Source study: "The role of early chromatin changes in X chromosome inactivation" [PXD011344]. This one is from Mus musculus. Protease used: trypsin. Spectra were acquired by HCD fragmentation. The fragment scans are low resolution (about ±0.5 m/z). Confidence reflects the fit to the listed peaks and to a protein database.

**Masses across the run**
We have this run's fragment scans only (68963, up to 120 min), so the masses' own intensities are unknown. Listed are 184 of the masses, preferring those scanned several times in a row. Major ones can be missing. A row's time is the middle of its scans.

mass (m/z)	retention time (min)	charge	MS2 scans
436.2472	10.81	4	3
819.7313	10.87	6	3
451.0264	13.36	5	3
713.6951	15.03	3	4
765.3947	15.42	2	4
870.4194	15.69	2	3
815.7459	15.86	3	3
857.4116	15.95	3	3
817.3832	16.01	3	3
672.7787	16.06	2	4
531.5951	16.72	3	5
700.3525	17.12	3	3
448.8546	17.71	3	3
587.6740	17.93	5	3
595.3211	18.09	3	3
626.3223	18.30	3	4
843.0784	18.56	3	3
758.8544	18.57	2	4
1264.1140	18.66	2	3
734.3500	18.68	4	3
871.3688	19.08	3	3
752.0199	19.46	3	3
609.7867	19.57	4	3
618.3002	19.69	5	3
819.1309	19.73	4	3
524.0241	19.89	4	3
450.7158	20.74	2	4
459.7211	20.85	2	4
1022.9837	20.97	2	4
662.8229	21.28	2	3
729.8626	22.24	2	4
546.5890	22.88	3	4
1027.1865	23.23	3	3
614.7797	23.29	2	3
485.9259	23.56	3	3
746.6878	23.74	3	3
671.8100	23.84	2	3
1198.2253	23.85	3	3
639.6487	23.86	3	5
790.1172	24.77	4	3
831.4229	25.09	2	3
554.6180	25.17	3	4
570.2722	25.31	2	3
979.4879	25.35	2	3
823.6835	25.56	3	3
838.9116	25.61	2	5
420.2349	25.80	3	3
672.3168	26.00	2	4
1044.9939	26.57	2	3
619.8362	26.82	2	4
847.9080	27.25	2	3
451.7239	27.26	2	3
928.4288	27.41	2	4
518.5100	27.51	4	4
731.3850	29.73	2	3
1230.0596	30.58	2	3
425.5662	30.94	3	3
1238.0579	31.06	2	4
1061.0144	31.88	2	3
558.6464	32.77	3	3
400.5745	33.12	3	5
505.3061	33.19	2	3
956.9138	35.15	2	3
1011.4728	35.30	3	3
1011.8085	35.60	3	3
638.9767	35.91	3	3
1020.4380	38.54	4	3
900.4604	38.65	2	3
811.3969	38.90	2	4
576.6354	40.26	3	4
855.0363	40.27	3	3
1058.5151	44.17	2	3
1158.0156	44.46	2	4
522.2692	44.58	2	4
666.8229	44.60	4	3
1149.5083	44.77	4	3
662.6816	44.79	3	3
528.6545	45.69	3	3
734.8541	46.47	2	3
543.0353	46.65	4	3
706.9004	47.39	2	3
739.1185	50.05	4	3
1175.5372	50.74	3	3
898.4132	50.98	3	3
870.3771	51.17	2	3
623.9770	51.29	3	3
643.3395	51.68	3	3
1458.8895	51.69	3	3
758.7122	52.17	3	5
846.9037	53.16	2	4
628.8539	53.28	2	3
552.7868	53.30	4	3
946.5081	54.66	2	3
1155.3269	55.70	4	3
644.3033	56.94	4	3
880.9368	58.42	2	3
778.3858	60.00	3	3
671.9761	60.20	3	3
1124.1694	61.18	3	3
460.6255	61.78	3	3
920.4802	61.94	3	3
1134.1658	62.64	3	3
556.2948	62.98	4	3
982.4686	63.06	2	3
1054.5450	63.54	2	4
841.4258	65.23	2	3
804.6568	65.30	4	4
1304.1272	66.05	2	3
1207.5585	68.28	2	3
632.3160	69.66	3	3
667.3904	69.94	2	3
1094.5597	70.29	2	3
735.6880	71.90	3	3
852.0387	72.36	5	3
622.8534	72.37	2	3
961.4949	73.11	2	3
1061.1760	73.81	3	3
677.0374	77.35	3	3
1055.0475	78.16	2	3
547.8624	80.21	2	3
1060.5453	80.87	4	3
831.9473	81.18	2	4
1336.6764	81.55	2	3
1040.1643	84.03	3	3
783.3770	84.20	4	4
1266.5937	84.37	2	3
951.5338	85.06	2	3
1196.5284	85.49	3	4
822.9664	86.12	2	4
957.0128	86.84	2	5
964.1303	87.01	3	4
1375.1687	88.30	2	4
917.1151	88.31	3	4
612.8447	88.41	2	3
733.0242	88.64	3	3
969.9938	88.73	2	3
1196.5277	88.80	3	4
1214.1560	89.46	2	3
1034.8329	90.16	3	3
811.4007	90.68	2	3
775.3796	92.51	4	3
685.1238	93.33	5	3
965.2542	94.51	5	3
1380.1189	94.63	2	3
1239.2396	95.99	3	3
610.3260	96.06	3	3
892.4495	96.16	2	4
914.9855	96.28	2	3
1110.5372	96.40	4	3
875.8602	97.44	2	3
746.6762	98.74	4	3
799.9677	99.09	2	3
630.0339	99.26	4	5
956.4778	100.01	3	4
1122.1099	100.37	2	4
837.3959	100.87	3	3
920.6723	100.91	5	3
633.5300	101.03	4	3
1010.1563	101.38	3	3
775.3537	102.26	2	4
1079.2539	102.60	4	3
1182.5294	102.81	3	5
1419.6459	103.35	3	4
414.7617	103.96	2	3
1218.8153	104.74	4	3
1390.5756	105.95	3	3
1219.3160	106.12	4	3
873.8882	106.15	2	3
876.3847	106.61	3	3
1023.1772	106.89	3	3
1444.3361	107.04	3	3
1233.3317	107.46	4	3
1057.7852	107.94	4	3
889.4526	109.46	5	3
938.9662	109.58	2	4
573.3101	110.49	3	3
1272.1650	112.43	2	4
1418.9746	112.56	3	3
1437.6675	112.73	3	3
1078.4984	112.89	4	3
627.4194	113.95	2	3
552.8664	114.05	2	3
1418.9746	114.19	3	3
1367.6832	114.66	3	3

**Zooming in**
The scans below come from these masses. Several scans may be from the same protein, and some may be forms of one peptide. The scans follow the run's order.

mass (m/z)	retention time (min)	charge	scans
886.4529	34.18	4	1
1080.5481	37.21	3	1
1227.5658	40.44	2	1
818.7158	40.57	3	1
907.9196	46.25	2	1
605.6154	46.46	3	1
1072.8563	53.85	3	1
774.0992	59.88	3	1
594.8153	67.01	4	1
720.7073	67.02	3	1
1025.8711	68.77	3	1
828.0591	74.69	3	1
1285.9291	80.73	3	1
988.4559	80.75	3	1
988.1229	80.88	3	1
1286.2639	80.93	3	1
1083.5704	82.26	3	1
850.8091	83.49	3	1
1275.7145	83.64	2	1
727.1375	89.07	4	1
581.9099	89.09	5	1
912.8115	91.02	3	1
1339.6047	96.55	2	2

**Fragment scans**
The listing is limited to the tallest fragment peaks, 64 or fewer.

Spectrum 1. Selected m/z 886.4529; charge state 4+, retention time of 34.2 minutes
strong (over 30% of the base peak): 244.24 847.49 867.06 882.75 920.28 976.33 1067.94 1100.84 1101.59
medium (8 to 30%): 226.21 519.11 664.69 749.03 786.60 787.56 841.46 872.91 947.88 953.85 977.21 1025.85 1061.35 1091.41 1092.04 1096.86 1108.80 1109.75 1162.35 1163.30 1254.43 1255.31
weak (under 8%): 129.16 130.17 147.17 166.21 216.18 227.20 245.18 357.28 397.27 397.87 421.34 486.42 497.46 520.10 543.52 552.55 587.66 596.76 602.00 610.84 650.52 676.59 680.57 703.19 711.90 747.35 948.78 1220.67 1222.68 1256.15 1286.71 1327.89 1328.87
Fragment matches:
y1-H2O	129.16
y1	147.17
y2-H2O	226.21
y2	244.24
y5	497.46
y10++ or b4	519.11
y11++	587.66
b12++	610.84
y13++	664.69
b13++	676.59
b14++	711.90
y8	786.60
y8 iso1	787.56
b27+++	920.28
y18++	947.88
b28+++	953.85
y19++	976.33
y20++	1025.85
y21++	1061.35
b32+++	1067.94
y22++	1096.86
b33+++	1100.84
b22++	1108.80
y23++	1162.35
b12	1220.67
b25++	1254.43
y13	1327.89
y13 iso1	1328.87
Match: FRSQNGSLGSSVMAAVGPPRSEGPHHITSTPGVPK
Chance of being right: 99%
Protein: Signal-induced proliferation-associated 1-like protein 1 (Sipa1l1, Q8C0T5)

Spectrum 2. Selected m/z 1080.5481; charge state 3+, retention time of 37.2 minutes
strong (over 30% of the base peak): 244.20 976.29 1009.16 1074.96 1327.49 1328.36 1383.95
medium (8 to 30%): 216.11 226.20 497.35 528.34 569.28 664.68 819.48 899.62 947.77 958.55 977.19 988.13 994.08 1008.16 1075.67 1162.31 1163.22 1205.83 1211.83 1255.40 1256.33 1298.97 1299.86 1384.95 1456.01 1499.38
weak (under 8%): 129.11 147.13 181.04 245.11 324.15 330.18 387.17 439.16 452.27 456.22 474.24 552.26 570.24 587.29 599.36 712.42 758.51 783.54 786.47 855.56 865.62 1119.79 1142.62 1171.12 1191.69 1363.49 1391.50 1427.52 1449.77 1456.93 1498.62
Relative to scan 1, the neutral mass is about 303.16 Da lighter. Shared peaks include scan 1's y1, y2, y5, y8, y13++ and y19++.
Fragment matches:
y1-H2O	129.11
y1	147.13
b2	216.11
y2-H2O	226.20
y2	244.20
b3	330.18
b4	387.17
b5-H2O	456.22
b5	474.24
y5	497.35
b6-H2O	569.28
b6	587.29
y13++	664.68
y8	786.47
y9	899.62
y18++ or b29+++	947.77
y19++	976.29
y31+++	1009.16
precursor-H2O+++	1074.96
y23++ or b24-H2O++	1162.31
b24++	1171.12
y24++	1211.83
y25++	1255.40
y26++	1298.97
y27++ or y13	1327.49
y28++	1383.95
y29++	1427.52
y30++	1456.01
b31++	1498.62
Match: SQNGSLGSSVMAAVGPPRSEGPHHITSTPGVPK
Chance of being right: 99%
Protein: Signal-induced proliferation-associated 1-like protein 1 (Sipa1l1, Q8C0T5)

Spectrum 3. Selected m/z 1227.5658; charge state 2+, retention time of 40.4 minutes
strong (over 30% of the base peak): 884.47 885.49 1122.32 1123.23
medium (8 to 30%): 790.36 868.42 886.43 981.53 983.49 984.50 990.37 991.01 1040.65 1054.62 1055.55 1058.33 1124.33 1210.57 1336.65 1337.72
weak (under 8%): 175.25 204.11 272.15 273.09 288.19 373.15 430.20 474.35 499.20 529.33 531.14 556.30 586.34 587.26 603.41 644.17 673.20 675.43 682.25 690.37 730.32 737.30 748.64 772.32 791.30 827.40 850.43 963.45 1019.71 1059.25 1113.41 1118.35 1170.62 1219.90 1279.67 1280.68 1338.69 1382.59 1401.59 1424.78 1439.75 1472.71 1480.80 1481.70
Fragment matches:
y1	175.25
y2	272.15
y3	373.15
y4	430.20
y5	529.33
y6	586.34
y7	673.20
y8	730.32
b10-H2O	827.40
y10	884.47
y11	983.49
y11 iso1	984.50
y24++	990.37
y12	1054.62
b13	1118.35
y15	1279.67
y16	1336.65
b17-H2O	1382.59
y18	1480.80
Match: VDCTGPGSGAEGSGPGAAVPGGSGVGTPR
Chance of being right: 99%
Protein: TATA-box binding protein associated factor 4 (Taf4, E9QAP7)

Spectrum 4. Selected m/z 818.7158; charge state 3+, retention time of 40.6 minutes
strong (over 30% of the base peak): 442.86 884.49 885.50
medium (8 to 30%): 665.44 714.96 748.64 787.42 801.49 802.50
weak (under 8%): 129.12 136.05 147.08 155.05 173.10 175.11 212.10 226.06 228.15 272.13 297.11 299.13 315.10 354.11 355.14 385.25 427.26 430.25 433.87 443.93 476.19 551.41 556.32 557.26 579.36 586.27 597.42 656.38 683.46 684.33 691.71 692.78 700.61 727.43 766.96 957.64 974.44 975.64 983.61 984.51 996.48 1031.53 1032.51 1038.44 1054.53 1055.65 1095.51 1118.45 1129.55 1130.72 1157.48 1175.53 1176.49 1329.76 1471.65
The same neutral mass as scan 3, in a different charge state and at about the same time. Shared peaks include that scan's b13, y1, y2, y4, y6, y10, y11 and y12.
Fragment matches:
y1	175.11
y2	272.13
y4	430.25
y10++	442.86
b5	476.19
b14-H2O++	579.36
y6	586.27
b16++	665.44
b18-H2O++	727.43
y9	787.42
y10	884.49
y10 iso1	885.50
b11	974.44
y11	983.61
y11 iso1	984.51
b12	1031.53
y12	1054.53
y12 iso1	1055.65
b13	1118.45
b14-H2O	1157.48
b14	1175.53
b14 iso1	1176.49
b18	1471.65
Match: VDCTGPGSGAEGSGPGAAVPGGSGVGTPR
Chance of being right: 99%
Protein: TATA-box binding protein associated factor 4 (Taf4, E9QAP7)

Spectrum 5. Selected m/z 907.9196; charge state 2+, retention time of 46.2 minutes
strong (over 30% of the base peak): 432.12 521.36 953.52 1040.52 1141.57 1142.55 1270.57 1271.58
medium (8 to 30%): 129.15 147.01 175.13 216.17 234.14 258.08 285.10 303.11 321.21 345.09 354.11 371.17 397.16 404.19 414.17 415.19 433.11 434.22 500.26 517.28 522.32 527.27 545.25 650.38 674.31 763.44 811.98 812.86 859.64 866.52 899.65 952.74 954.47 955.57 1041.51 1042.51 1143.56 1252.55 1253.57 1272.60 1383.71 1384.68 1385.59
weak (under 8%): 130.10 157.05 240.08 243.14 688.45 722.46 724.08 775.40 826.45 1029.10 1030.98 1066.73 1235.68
Fragment matches:
y1-H2O	129.15
a2 or y1	147.01
b2-H2O	157.05
b2	175.13
y2-H2O	216.17
y2	234.14
b3-H2O	285.10
b3	303.11
y3	321.21
a4	404.19
b4-H2O	414.17
b4	432.12
b4 iso1	433.11
a5	517.28
y5	521.36
y5 iso1	522.32
b5-H2O	527.27
b5	545.25
y6	650.38
b6	674.31
y7	763.44
b7	775.40
y8	866.52
y9	953.52
y9 iso1	954.47
y10	1040.52
y10 iso1	1041.51
y11	1141.57
y11 iso1	1142.55
y12-H2O	1252.55
y12-NH3	1253.57
y12	1270.57
y12 iso1	1271.58
y13	1383.71
y13 iso1	1384.68
Match: SSQEIETSSCLESLSSK
Chance of being right: 99%
Protein: Signal-induced proliferation-associated 1-like protein 1 (Sipa1l1, Q8C0T5)

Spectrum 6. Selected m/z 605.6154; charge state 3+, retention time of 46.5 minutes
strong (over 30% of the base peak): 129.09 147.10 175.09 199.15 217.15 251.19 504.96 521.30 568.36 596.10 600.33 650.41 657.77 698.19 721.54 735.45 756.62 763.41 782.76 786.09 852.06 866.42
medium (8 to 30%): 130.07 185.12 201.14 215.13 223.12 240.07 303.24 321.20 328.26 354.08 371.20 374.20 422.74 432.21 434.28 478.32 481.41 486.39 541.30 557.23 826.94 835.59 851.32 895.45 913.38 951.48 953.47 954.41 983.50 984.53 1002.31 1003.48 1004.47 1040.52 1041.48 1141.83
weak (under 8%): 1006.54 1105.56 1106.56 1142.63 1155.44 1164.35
Same neutral mass as scan 5, at another charge and at about the same time. Recurring here: that scan's b4, y3, y5, y6, y7, y8, y9 and y10.
Fragment matches:
y1-H2O	129.09
y1	147.10
b2	175.09
b3 or y3-H2O	303.24
y3	321.20
b8-H2O++	422.74
b4	432.21
y4	434.28
y5	521.30
y6	650.41
y14++	756.62
y7	763.41
y8	866.42
y9	953.47
y10	1040.52
y10 iso1	1041.48
Match: SSQEIETSSCLESLSSK
Chance of being right: 99%
Protein: Signal-induced proliferation-associated 1-like protein 1 (Sipa1l1, Q8C0T5)

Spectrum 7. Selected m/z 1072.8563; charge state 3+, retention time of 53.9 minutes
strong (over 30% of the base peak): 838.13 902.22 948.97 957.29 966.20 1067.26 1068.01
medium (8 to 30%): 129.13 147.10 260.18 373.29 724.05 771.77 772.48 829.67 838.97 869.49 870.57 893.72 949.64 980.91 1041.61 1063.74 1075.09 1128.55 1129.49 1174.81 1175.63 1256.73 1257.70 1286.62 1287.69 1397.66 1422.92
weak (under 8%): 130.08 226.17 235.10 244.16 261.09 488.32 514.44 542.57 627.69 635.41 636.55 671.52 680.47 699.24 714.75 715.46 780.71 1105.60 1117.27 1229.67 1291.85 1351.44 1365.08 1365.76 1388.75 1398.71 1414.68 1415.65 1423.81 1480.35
Fragment matches:
y1-H2O	129.13
y1	147.10
y2	260.18
y3	373.29
y4	488.32
b9++	514.44
y5	635.41
b13++	680.47
b14++	724.05
y15++	829.67
b16++	838.13
y7	869.49
y7 iso1	870.57
b17++	902.22
b27+++	948.97
b18++	966.20
y9	1041.61
b22++	1117.27
y10	1128.55
y10 iso1	1129.49
b23++	1174.81
y11	1229.67
y12	1286.62
y12 iso1	1287.69
b25++	1291.85
b26++	1365.08
y13-NH3	1397.66
y13-NH3 iso1	1398.71
y13	1414.68
y13 iso1	1415.65
b27++	1422.92
Match: SGPSLHREYGSTSSIDKQGTSGDSFFDLLK
Chance of being right: 99%
Protein: Signal-induced proliferation-associated 1-like protein 1 (Sipa1l1, Q8C0T5)

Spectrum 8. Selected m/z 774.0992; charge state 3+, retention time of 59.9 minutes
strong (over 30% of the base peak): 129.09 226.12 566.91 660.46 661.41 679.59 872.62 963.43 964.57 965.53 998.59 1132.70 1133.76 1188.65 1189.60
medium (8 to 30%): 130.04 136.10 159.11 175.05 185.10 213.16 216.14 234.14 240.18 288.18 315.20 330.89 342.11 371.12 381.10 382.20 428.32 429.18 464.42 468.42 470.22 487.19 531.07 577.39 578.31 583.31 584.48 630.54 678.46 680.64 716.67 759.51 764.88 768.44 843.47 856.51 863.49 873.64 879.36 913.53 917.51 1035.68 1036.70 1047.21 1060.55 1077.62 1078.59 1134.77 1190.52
Fragment matches:
immonium Y	136.10
y1	175.05
y5++	330.89
b9++	531.07
y9++	566.91
y5	660.46
y11++	679.59
y6	759.51
precursor-H2O+++	768.44
y7	872.62
y7 iso1	873.64
b8	963.43
y8	1035.68
b9	1060.55
y9	1132.70
y9 iso1	1133.76
b10	1188.65
b10 iso1	1189.60
Match: LYRELNSSPQPYLVPFLKR
Chance of being right: 99%
Protein: TATA-box binding protein associated factor 4 (Taf4, E9QAP7)

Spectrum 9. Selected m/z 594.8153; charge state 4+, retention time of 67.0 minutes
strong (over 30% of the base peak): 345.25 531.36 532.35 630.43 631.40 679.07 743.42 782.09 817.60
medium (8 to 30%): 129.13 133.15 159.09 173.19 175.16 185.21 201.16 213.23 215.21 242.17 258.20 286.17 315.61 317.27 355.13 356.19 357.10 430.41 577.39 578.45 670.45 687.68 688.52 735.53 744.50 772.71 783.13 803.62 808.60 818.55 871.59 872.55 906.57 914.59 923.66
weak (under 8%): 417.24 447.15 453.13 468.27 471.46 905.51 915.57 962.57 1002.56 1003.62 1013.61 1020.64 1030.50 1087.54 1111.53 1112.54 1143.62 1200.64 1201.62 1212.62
Fragment matches:
immonium W	159.09
b3++ or y3++	173.19
y1	175.16
b2	258.20
a3	317.27
y3 or b3	345.25
y4	531.36
y4 iso1	532.35
y5	630.43
y5 iso1	631.40
b13-H2O++	679.07
y6	743.42
b15++	782.09
b16-H2O++	808.60
b16++	817.60
y8	871.59
y8 iso1	872.55
b18-H2O++	914.59
b18++	923.66
y9	1002.56
y9 iso1	1003.62
b10	1087.54
b11	1200.64
Match: EKSKPYPGAELSSMGAIVWAVR
Chance of being right: 99%
Protein: Signal-induced proliferation-associated 1-like protein 1 (Sipa1l1, Q8C0T5)

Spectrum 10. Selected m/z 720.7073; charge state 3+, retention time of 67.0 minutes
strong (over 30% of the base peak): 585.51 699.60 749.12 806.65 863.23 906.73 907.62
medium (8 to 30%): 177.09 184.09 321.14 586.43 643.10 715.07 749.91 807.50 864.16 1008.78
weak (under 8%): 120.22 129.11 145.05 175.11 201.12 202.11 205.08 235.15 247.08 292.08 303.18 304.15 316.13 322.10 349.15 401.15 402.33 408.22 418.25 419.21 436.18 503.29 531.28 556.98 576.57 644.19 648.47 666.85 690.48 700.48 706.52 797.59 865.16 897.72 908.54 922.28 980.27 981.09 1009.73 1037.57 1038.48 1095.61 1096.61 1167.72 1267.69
Fragment matches:
immonium F	120.22
b2	145.05
y1	175.11
b3-H2O	184.09
a4	321.14
b4	349.15
y3	402.33
b5-H2O	418.25
b5	436.18
y9++	556.98
y10++	585.51
y11++	643.10
y12++	699.60
precursor-H2O+++	715.07
y13++	749.12
y14++	806.65
y15++	863.23
y16++	906.73
y17++	980.27
y18++	1008.78
y9-NH3	1095.61
y9-NH3 iso1	1096.61
Match: GSGFSLDVIDGPISQRENLR
Chance of being right: 99%
Protein: Signal-induced proliferation-associated 1-like protein 1 (Sipa1l1, Q8C0T5)

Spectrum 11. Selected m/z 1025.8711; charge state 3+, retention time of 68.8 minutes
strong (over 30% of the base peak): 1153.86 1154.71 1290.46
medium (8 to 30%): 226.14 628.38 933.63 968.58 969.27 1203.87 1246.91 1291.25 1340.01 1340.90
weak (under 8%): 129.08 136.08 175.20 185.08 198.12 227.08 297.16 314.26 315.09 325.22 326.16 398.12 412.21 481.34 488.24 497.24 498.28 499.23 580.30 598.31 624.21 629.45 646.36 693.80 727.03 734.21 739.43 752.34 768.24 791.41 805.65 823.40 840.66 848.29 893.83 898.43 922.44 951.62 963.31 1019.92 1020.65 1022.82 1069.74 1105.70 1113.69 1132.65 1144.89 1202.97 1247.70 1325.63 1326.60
Fragment matches:
y1	175.20
b4	398.12
b5	497.24
b8-H2O	752.34
y28+++	968.58
y18++	969.27
y20++	1069.74
y22++	1153.86
y24++	1246.91
y25++	1290.46
y26++	1340.01
Match: ATPQVSSVPAAEEDVTEIATVPGVPTRTPR
Chance of being right: 90%
Protein: GAS2-like protein 1 (Gas2l1, Q8JZP9)

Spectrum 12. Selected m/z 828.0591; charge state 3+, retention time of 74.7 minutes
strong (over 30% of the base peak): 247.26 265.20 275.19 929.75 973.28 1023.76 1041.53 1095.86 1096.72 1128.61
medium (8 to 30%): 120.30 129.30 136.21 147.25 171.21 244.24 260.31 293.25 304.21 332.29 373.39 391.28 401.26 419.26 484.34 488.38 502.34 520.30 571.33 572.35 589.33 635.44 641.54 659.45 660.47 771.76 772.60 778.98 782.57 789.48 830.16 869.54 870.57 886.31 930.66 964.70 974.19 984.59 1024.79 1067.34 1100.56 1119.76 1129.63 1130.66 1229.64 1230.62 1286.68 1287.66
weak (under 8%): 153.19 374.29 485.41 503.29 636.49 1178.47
Compared with scan 7, this peptide measures about 734.39 Da lighter. Shared peaks include scan 7's y3, y4, y5, y7, y9, y10, y11 and y12.
Fragment matches:
immonium Y	136.21
y1	147.25
y2	260.31
a2	265.20
b2-H2O	275.19
b2	293.25
y3	373.39
y3 iso1	374.29
b4-H2O	419.26
y4	488.38
b5-H2O	520.30
y5	635.44
y5 iso1	636.49
y6	782.57
y7	869.54
y7 iso1	870.57
y16++	886.31
y17++	929.75
y18++	973.28
y8	984.59
y19++	1023.76
y9	1041.53
y20++	1067.34
y21++	1095.86
y10	1128.61
y10 iso1	1129.63
b11-H2O	1178.47
y11	1229.64
y11 iso1	1230.62
y12	1286.68
y12 iso1	1287.66
Match: EYGSTSSIDKQGTSGDSFFDLLK
Chance of being right: 99%
Protein: Signal-induced proliferation-associated 1-like protein 1 (Sipa1l1, Q8C0T5)

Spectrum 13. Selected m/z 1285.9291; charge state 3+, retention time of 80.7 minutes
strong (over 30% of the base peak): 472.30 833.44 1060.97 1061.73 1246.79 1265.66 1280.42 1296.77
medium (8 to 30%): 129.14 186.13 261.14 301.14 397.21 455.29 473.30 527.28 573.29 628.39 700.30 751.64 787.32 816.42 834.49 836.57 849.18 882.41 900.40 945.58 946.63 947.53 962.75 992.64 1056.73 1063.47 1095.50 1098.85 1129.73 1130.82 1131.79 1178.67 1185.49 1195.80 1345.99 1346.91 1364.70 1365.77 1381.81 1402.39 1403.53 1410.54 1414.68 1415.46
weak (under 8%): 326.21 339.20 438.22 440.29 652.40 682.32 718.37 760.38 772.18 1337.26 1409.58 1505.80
Fragment matches:
y1-H2O	129.14
y2	261.14
y4-NH3	455.29
y4	472.30
y4 iso1	473.30
y5	573.29
b7-H2O	682.32
b7	700.30
y6-H2O	718.37
y13++	751.64
b8	787.32
y7-NH3	816.42
y7	833.44
y7 iso1	834.49
b15++	836.57
b9-H2O	882.41
b9	900.40
y8	946.63
y8 iso1	947.53
b10	1063.47
b19-H2O++ or b28+++	1095.50
y27+++	1098.85
y10	1178.67
b21++	1246.79
y11	1265.66
y12	1364.70
y12 iso1	1365.77
Match: TDSTGTHSLYTTYKDYEIMFHVSTMLPYTPNNK
Chance of being right: 90%
Protein: Signal-induced proliferation-associated 1-like protein 1 (Sipa1l1, Q8C0T5)

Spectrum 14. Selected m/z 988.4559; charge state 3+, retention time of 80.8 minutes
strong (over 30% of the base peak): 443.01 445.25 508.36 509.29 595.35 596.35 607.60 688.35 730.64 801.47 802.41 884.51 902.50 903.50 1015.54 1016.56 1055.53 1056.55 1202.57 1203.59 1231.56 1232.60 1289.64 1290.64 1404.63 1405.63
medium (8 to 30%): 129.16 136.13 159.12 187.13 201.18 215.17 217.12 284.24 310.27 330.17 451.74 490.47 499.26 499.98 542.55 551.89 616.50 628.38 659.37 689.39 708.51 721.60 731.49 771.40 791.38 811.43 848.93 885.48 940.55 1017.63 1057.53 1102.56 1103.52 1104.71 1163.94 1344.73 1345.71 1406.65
Fragment matches:
y1-H2O	129.16
immonium Y	136.13
y2	310.27
b8++	451.74
y4	508.36
y4 iso1	509.29
b10++	551.89
y5	595.35
y5 iso1	596.35
b11++	616.50
b6	688.35
b6 iso1	689.39
y6	708.51
b13-H2O++	721.60
b13++	730.64
b7	801.47
b7 iso1	802.41
y7	811.43
b8-H2O	884.51
b8	902.50
y8	940.55
b9	1015.54
b9 iso1	1016.56
y9	1055.53
y9 iso1	1056.55
b10	1102.56
b10 iso1	1103.52
y10	1202.57
b11	1231.56
y11	1289.64
y11 iso1	1290.64
b12	1344.73
b12 iso1	1345.71
y12	1404.63
y12 iso1	1405.63
Match: QRSNSDITISELDVDSFDECISPTYK via the M+1 peak
Chance of being right: 50%
Lower-ranked matches: Q[Deamidated]RSNSDITISELDVDSFDECISPTYK (prob. 30%)
Protein: Signal-induced proliferation-associated 1-like protein 1 (Sipa1l1, Q8C0T5), if the peptide is right

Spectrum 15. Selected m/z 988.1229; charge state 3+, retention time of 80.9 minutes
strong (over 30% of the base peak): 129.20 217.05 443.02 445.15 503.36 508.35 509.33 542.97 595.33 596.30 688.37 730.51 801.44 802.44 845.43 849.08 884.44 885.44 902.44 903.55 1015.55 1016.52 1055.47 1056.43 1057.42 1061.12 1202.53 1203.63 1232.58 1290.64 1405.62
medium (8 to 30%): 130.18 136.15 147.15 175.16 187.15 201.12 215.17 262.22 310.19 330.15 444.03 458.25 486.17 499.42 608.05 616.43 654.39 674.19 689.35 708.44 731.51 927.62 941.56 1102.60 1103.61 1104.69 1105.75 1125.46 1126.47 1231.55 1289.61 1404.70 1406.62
Fragment matches:
y1-H2O	129.20
immonium Y	136.15
y1	147.15
y2	310.19
a4	458.25
b4	486.17
y4	508.35
y5	595.33
b11++	616.43
b6	688.37
y6	708.44
b13++	730.51
b7	801.44
b8-H2O	884.44
b8	902.44
b8 iso1	903.55
b9	1015.55
b9 iso1	1016.52
y9	1055.47
b10	1102.60
b10 iso1	1103.61
y10	1202.53
b11	1231.55
y11	1289.61
y12	1404.70
Match: QRSNSDITISELDVDSFDECISPTYK
Chance of being right: 98%
Protein: Signal-induced proliferation-associated 1-like protein 1 (Sipa1l1, Q8C0T5)

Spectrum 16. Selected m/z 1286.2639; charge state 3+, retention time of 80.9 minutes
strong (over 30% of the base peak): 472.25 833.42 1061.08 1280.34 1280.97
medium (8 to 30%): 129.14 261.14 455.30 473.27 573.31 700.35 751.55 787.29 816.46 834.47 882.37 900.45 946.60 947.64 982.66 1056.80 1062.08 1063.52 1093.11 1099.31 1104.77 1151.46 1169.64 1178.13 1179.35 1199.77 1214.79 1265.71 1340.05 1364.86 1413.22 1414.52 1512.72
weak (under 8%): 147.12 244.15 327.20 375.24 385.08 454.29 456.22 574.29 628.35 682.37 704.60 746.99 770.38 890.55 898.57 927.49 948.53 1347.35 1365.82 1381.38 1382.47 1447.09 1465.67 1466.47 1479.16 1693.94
Fragment matches: -
Match: no reliable match

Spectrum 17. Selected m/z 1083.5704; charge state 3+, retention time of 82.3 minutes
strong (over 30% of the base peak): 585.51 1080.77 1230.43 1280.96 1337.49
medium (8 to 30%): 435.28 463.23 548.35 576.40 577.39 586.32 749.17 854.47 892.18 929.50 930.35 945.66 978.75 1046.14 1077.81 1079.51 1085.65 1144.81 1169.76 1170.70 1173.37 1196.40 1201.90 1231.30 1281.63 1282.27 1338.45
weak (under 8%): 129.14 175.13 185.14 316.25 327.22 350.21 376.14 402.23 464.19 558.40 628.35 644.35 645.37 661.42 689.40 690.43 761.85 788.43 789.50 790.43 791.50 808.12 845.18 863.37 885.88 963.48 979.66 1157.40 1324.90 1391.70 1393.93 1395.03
Against scan 10, this peptide measures about 1088.59 Da heavier. Shared peaks include scan 10's y1, y3, y10++, y13++ and y15++.
Fragment matches:
y1	175.13
b3	316.25
y3	402.23
a4	435.28
b4	463.23
b4 iso1	464.19
a5	548.35
b5-H2O	558.40
b5	576.40
b5 iso1	577.39
y10++	585.51
a6	661.42
b6	689.40
y13++	749.17
b7	790.43
y15++	863.37
y26+++	892.18
y28+++	978.75
y30+++	1046.14
precursor-H2O+++	1077.81
y20++	1080.77
y21++	1144.81
y10	1169.76
y10 iso1	1170.70
y22++	1173.37
y23++	1201.90
y24++	1230.43
y25++	1280.96
b26++	1281.63
y26++	1337.49
y27++	1393.93
Match: LSDFLITGGGKGSGFSLDVIDGPISQRENLR
Chance of being right: 99%
Protein: Signal-induced proliferation-associated 1-like protein 1 (Sipa1l1, Q8C0T5)

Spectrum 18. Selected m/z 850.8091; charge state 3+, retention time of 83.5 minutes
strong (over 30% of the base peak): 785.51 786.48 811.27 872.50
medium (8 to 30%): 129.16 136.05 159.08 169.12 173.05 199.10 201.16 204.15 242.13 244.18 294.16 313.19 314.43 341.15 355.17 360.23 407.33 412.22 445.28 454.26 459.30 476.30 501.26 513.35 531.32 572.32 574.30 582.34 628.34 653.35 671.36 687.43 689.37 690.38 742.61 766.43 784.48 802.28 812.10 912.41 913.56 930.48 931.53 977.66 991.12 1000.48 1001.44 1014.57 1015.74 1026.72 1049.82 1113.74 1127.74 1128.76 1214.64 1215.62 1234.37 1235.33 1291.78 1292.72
Fragment matches:
b2	173.05
y2	204.15
b3	244.18
y6++	294.16
b4-H2O	313.19
y4	360.23
b5-H2O	412.22
y5	459.30
b6	531.32
b8-H2O or y7-NH3	671.36
b8	689.37
b9-H2O	784.48
y8	785.51
y8 iso1	786.48
y16++	811.27
y9	913.56
b10	930.48
y10	1014.57
y10 iso1	1015.74
y11	1127.74
y11 iso1	1128.76
y12	1214.64
y12 iso1	1215.62
Match: TAASVTSALQPPVISLTQPTQVGVGK
Chance of being right: 99%
Protein: TATA-box binding protein associated factor 4 (Taf4, E9QAP7)

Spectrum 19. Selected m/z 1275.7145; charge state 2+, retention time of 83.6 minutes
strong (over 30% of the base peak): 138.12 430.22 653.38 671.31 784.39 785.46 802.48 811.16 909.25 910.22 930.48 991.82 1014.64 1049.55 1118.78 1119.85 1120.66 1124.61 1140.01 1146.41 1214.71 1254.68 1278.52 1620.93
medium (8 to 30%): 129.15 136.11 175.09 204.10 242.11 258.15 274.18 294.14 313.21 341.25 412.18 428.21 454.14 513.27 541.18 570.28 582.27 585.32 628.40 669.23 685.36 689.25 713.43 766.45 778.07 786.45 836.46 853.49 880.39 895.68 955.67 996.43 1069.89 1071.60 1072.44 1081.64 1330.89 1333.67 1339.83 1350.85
Same neutral mass as scan 18, at another charge and at about the same time. Shared peaks include scan 18's b8, b10, y2, y8, y10, y12 and y16++.
Fragment matches:
y1-H2O	129.15
y2	204.10
b4-H2O	313.21
b5-H2O	412.18
b5	430.22
b6-H2O	513.27
y6-NH3	570.28
b8-H2O	671.31
b8	689.25
b9-H2O	784.39
y8	785.46
y8 iso1	786.45
b9	802.48
y16++	811.16
b10	930.48
y10	1014.64
b12	1124.61
y12	1214.71
y16	1620.93
Match: TAASVTSALQPPVISLTQPTQVGVGK
Chance of being right: 90%
Protein: TATA-box binding protein associated factor 4 (Taf4, E9QAP7)

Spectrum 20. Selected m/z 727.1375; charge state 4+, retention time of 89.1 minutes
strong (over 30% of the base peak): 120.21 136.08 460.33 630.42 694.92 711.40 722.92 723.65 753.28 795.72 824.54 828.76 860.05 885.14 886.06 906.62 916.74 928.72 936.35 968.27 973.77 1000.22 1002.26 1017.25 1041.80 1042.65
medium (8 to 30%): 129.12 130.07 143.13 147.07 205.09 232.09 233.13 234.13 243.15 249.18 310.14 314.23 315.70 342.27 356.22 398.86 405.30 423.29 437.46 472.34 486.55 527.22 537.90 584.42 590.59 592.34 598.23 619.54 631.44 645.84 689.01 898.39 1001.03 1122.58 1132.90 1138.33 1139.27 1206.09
Fragment matches:
immonium F	120.21
y1-H2O	129.12
immonium Y	136.08
y1	147.07
y2	310.14
b6++	356.22
y3-H2O	405.30
y3	423.29
y7++	437.46
b8++	486.55
b9++	537.90
b5	598.23
y16+++	645.84
y17+++	694.92
b6	711.40
precursor-H2O++++	722.92
b19+++	753.28
y13++	795.72
b7	824.54
b21+++	828.76
y14++	860.05
y22+++	898.39
y15++	916.74
y23+++	936.35
y16++	968.27
b16++	973.77
b17++	1017.25
y17++	1041.80
Match: VNLRDLIFCLENERETSHSLLLYK
Chance of being right: 99%
Protein: TATA-box binding protein associated factor 4 (Taf4, E9QAP7)

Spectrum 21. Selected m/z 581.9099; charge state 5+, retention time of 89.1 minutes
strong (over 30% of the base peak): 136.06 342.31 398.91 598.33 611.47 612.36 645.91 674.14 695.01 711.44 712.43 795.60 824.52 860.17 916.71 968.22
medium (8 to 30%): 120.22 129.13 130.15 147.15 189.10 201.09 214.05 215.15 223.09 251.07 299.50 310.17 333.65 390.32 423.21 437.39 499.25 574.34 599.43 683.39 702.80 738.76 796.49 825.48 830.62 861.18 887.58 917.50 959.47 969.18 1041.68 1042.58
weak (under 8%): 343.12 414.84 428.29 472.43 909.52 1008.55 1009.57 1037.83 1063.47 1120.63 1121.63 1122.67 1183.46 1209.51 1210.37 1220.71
Same neutral mass as scan 20, in a different charge state and at about the same time. Recurring here: scan 20's y7++, y13++, y14++, y15++, y16++, y16+++, y17++ and y17+++.
Fragment matches:
immonium F	120.22
y1-H2O	129.13
immonium Y	136.06
y1	147.15
b2	214.05
y2	310.17
y3	423.21
y7++	437.39
b5	598.33
b5 iso1	599.43
y15+++	611.47
y16+++	645.91
y11++	674.14
a6	683.39
y17+++	695.01
b6	711.44
b6 iso1	712.43
y12++	738.76
y13++	795.60
b7	824.52
b7 iso1	825.48
y14++	860.17
y15++	916.71
y16++	968.22
y17++	1041.68
Match: VNLRDLIFCLENERETSHSLLLYK
Chance of being right: 99%
Protein: TATA-box binding protein associated factor 4 (Taf4, E9QAP7)

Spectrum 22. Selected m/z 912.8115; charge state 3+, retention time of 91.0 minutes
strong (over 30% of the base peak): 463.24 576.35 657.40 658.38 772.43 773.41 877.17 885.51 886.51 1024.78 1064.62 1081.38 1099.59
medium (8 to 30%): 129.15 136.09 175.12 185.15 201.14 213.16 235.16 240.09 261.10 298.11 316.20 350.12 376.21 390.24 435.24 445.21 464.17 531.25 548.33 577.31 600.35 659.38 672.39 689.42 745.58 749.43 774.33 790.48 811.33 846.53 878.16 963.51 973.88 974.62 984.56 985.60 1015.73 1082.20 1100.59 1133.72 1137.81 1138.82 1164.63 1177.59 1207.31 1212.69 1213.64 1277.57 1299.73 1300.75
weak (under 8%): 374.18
Compared with scan 17, this peptide measures about 512.28 Da lighter. The peaks in common include that scan's b3, b4, b5, b6, b7 and y1. Moved by the same mass, divided by the ion's charge: that scan's y10 to 657.40 (y6 here), y25++ to 1024.78 (y21++ here), y26++ to 1081.38 (y22++ here), y27++ to 1137.81 (y23++ here).
Fragment matches:
y1	175.12
b2	201.14
b3-H2O	298.11
b3	316.20
y3	390.24
a4	435.24
b4-H2O	445.21
b4	463.24
b4 iso1	464.17
a5	548.33
b5	576.35
b5 iso1	577.31
y5	600.35
y6	657.40
y6 iso1	658.38
b6	689.42
y7	772.43
y7 iso1	773.41
b7	790.48
b18++	877.17
y8	885.51
y8 iso1	886.51
y20++ or b20-H2O++	973.88
y9	984.56
y9 iso1	985.60
y21-H2O++	1015.73
y21++	1024.78
y22++	1081.38
y10	1099.59
y10 iso1	1100.59
y23++	1137.81
y11	1212.69
y12	1299.73
Match: LSDFLITGGGKGSGFSLDVIDGPISQR
Chance of being right: 99%
Protein: Signal-induced proliferation-associated 1-like protein 1 (Sipa1l1, Q8C0T5)

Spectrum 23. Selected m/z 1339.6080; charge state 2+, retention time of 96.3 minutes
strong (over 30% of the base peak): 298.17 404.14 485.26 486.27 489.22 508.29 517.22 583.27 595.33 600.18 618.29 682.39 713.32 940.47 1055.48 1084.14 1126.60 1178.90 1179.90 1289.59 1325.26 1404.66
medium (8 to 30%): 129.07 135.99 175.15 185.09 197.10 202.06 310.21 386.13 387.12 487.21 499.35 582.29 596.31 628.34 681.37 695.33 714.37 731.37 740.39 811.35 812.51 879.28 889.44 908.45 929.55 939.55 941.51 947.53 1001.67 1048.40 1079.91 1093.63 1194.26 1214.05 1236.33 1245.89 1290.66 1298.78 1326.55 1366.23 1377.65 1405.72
Against scan 15, the neutral mass is about 284.15 Da lighter. Shared peaks include scan 15's y2, y4, y5, y9, y11 and y12. Shifted by that mass: that scan's b4 to 202.06 (b2 here), b6 to 404.14 (b4 here), b7 to 517.22 (b5 here), b8 to 618.29 (b6 here), b9 to 731.37 (b7 here).
Fragment matches:
y1-H2O	129.07
immonium Y	135.99
b2-NH3	185.09
b2	202.06
y2	310.21
b4-H2O	386.13
b4-NH3	387.12
b4	404.14
a5	489.22
b5-H2O	499.35
y4	508.29
b5	517.22
y5	595.33
y5 iso1	596.31
b6-H2O	600.18
b6	618.29
b7-H2O	713.32
b7	731.37
y7	811.35
b9-H2O	929.55
y8	940.47
y8 iso1	941.51
b9	947.53
y9	1055.48
y11	1289.59
y11 iso1	1290.66
y12	1404.66
y12 iso1	1405.72
Match: SNSDITISELDVDSFDECISPTYK
Chance of being right: 99%
Protein: Signal-induced proliferation-associated 1-like protein 1 (Sipa1l1, Q8C0T5)

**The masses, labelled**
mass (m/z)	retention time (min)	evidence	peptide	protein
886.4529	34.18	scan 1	FRSQNGSLGSSVMAAVGPPRSEGPHHITSTPGVPK	Sipa1l1
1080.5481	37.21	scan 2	SQNGSLGSSVMAAVGPPRSEGPHHITSTPGVPK	Sipa1l1
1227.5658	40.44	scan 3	VDCTGPGSGAEGSGPGAAVPGGSGVGTPR	Taf4
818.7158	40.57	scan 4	VDCTGPGSGAEGSGPGAAVPGGSGVGTPR	Taf4
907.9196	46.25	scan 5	SSQEIETSSCLESLSSK	Sipa1l1
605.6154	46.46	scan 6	SSQEIETSSCLESLSSK	Sipa1l1
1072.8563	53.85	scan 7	SGPSLHREYGSTSSIDKQGTSGDSFFDLLK	Sipa1l1
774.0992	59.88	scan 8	LYRELNSSPQPYLVPFLKR	Taf4
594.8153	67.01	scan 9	EKSKPYPGAELSSMGAIVWAVR	Sipa1l1
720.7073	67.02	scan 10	GSGFSLDVIDGPISQRENLR	Sipa1l1
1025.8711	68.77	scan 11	ATPQVSSVPAAEEDVTEIATVPGVPTRTPR	Gas2l1
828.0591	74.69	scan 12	EYGSTSSIDKQGTSGDSFFDLLK	Sipa1l1
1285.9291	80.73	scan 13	TDSTGTHSLYTTYKDYEIMFHVSTMLPYTPNNK	Sipa1l1
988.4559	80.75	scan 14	QRSNSDITISELDVDSFDECISPTYK via the M+1 peak (uncertain)	Sipa1l1, if the peptide is right
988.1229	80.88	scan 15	QRSNSDITISELDVDSFDECISPTYK	Sipa1l1
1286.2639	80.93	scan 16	unknown	-
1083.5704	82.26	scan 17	LSDFLITGGGKGSGFSLDVIDGPISQRENLR	Sipa1l1
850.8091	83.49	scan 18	TAASVTSALQPPVISLTQPTQVGVGK	Taf4
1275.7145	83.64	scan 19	TAASVTSALQPPVISLTQPTQVGVGK	Taf4
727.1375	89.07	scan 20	VNLRDLIFCLENERETSHSLLLYK	Taf4
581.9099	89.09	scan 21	VNLRDLIFCLENERETSHSLLLYK	Taf4
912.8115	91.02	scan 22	LSDFLITGGGKGSGFSLDVIDGPISQR	Sipa1l1
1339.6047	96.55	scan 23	SNSDITISELDVDSFDECISPTYK	Sipa1l1

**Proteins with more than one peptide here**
- Scans 1, 2, 5, 6, 7, 9, 10, 12, 13, 15, 17, 22 and 23: 12 peptides of Signal-induced proliferation-associated 1-like protein 1 (Sipa1l1, Q8C0T5). These scans cover residues 39-73, 96-112, 172-227, 243-273, 665-697 and 843-864 of its 1782 residues. Scan 14 may belong here too.
- Scans 3, 4, 8, 18, 19, 20 and 21: 4 peptides of TATA-box binding protein associated factor 4 (Taf4, E9QAP7). These scans cover residues 599-617, 666-691, 977-1005 and 1015-1038 of its 1042 residues.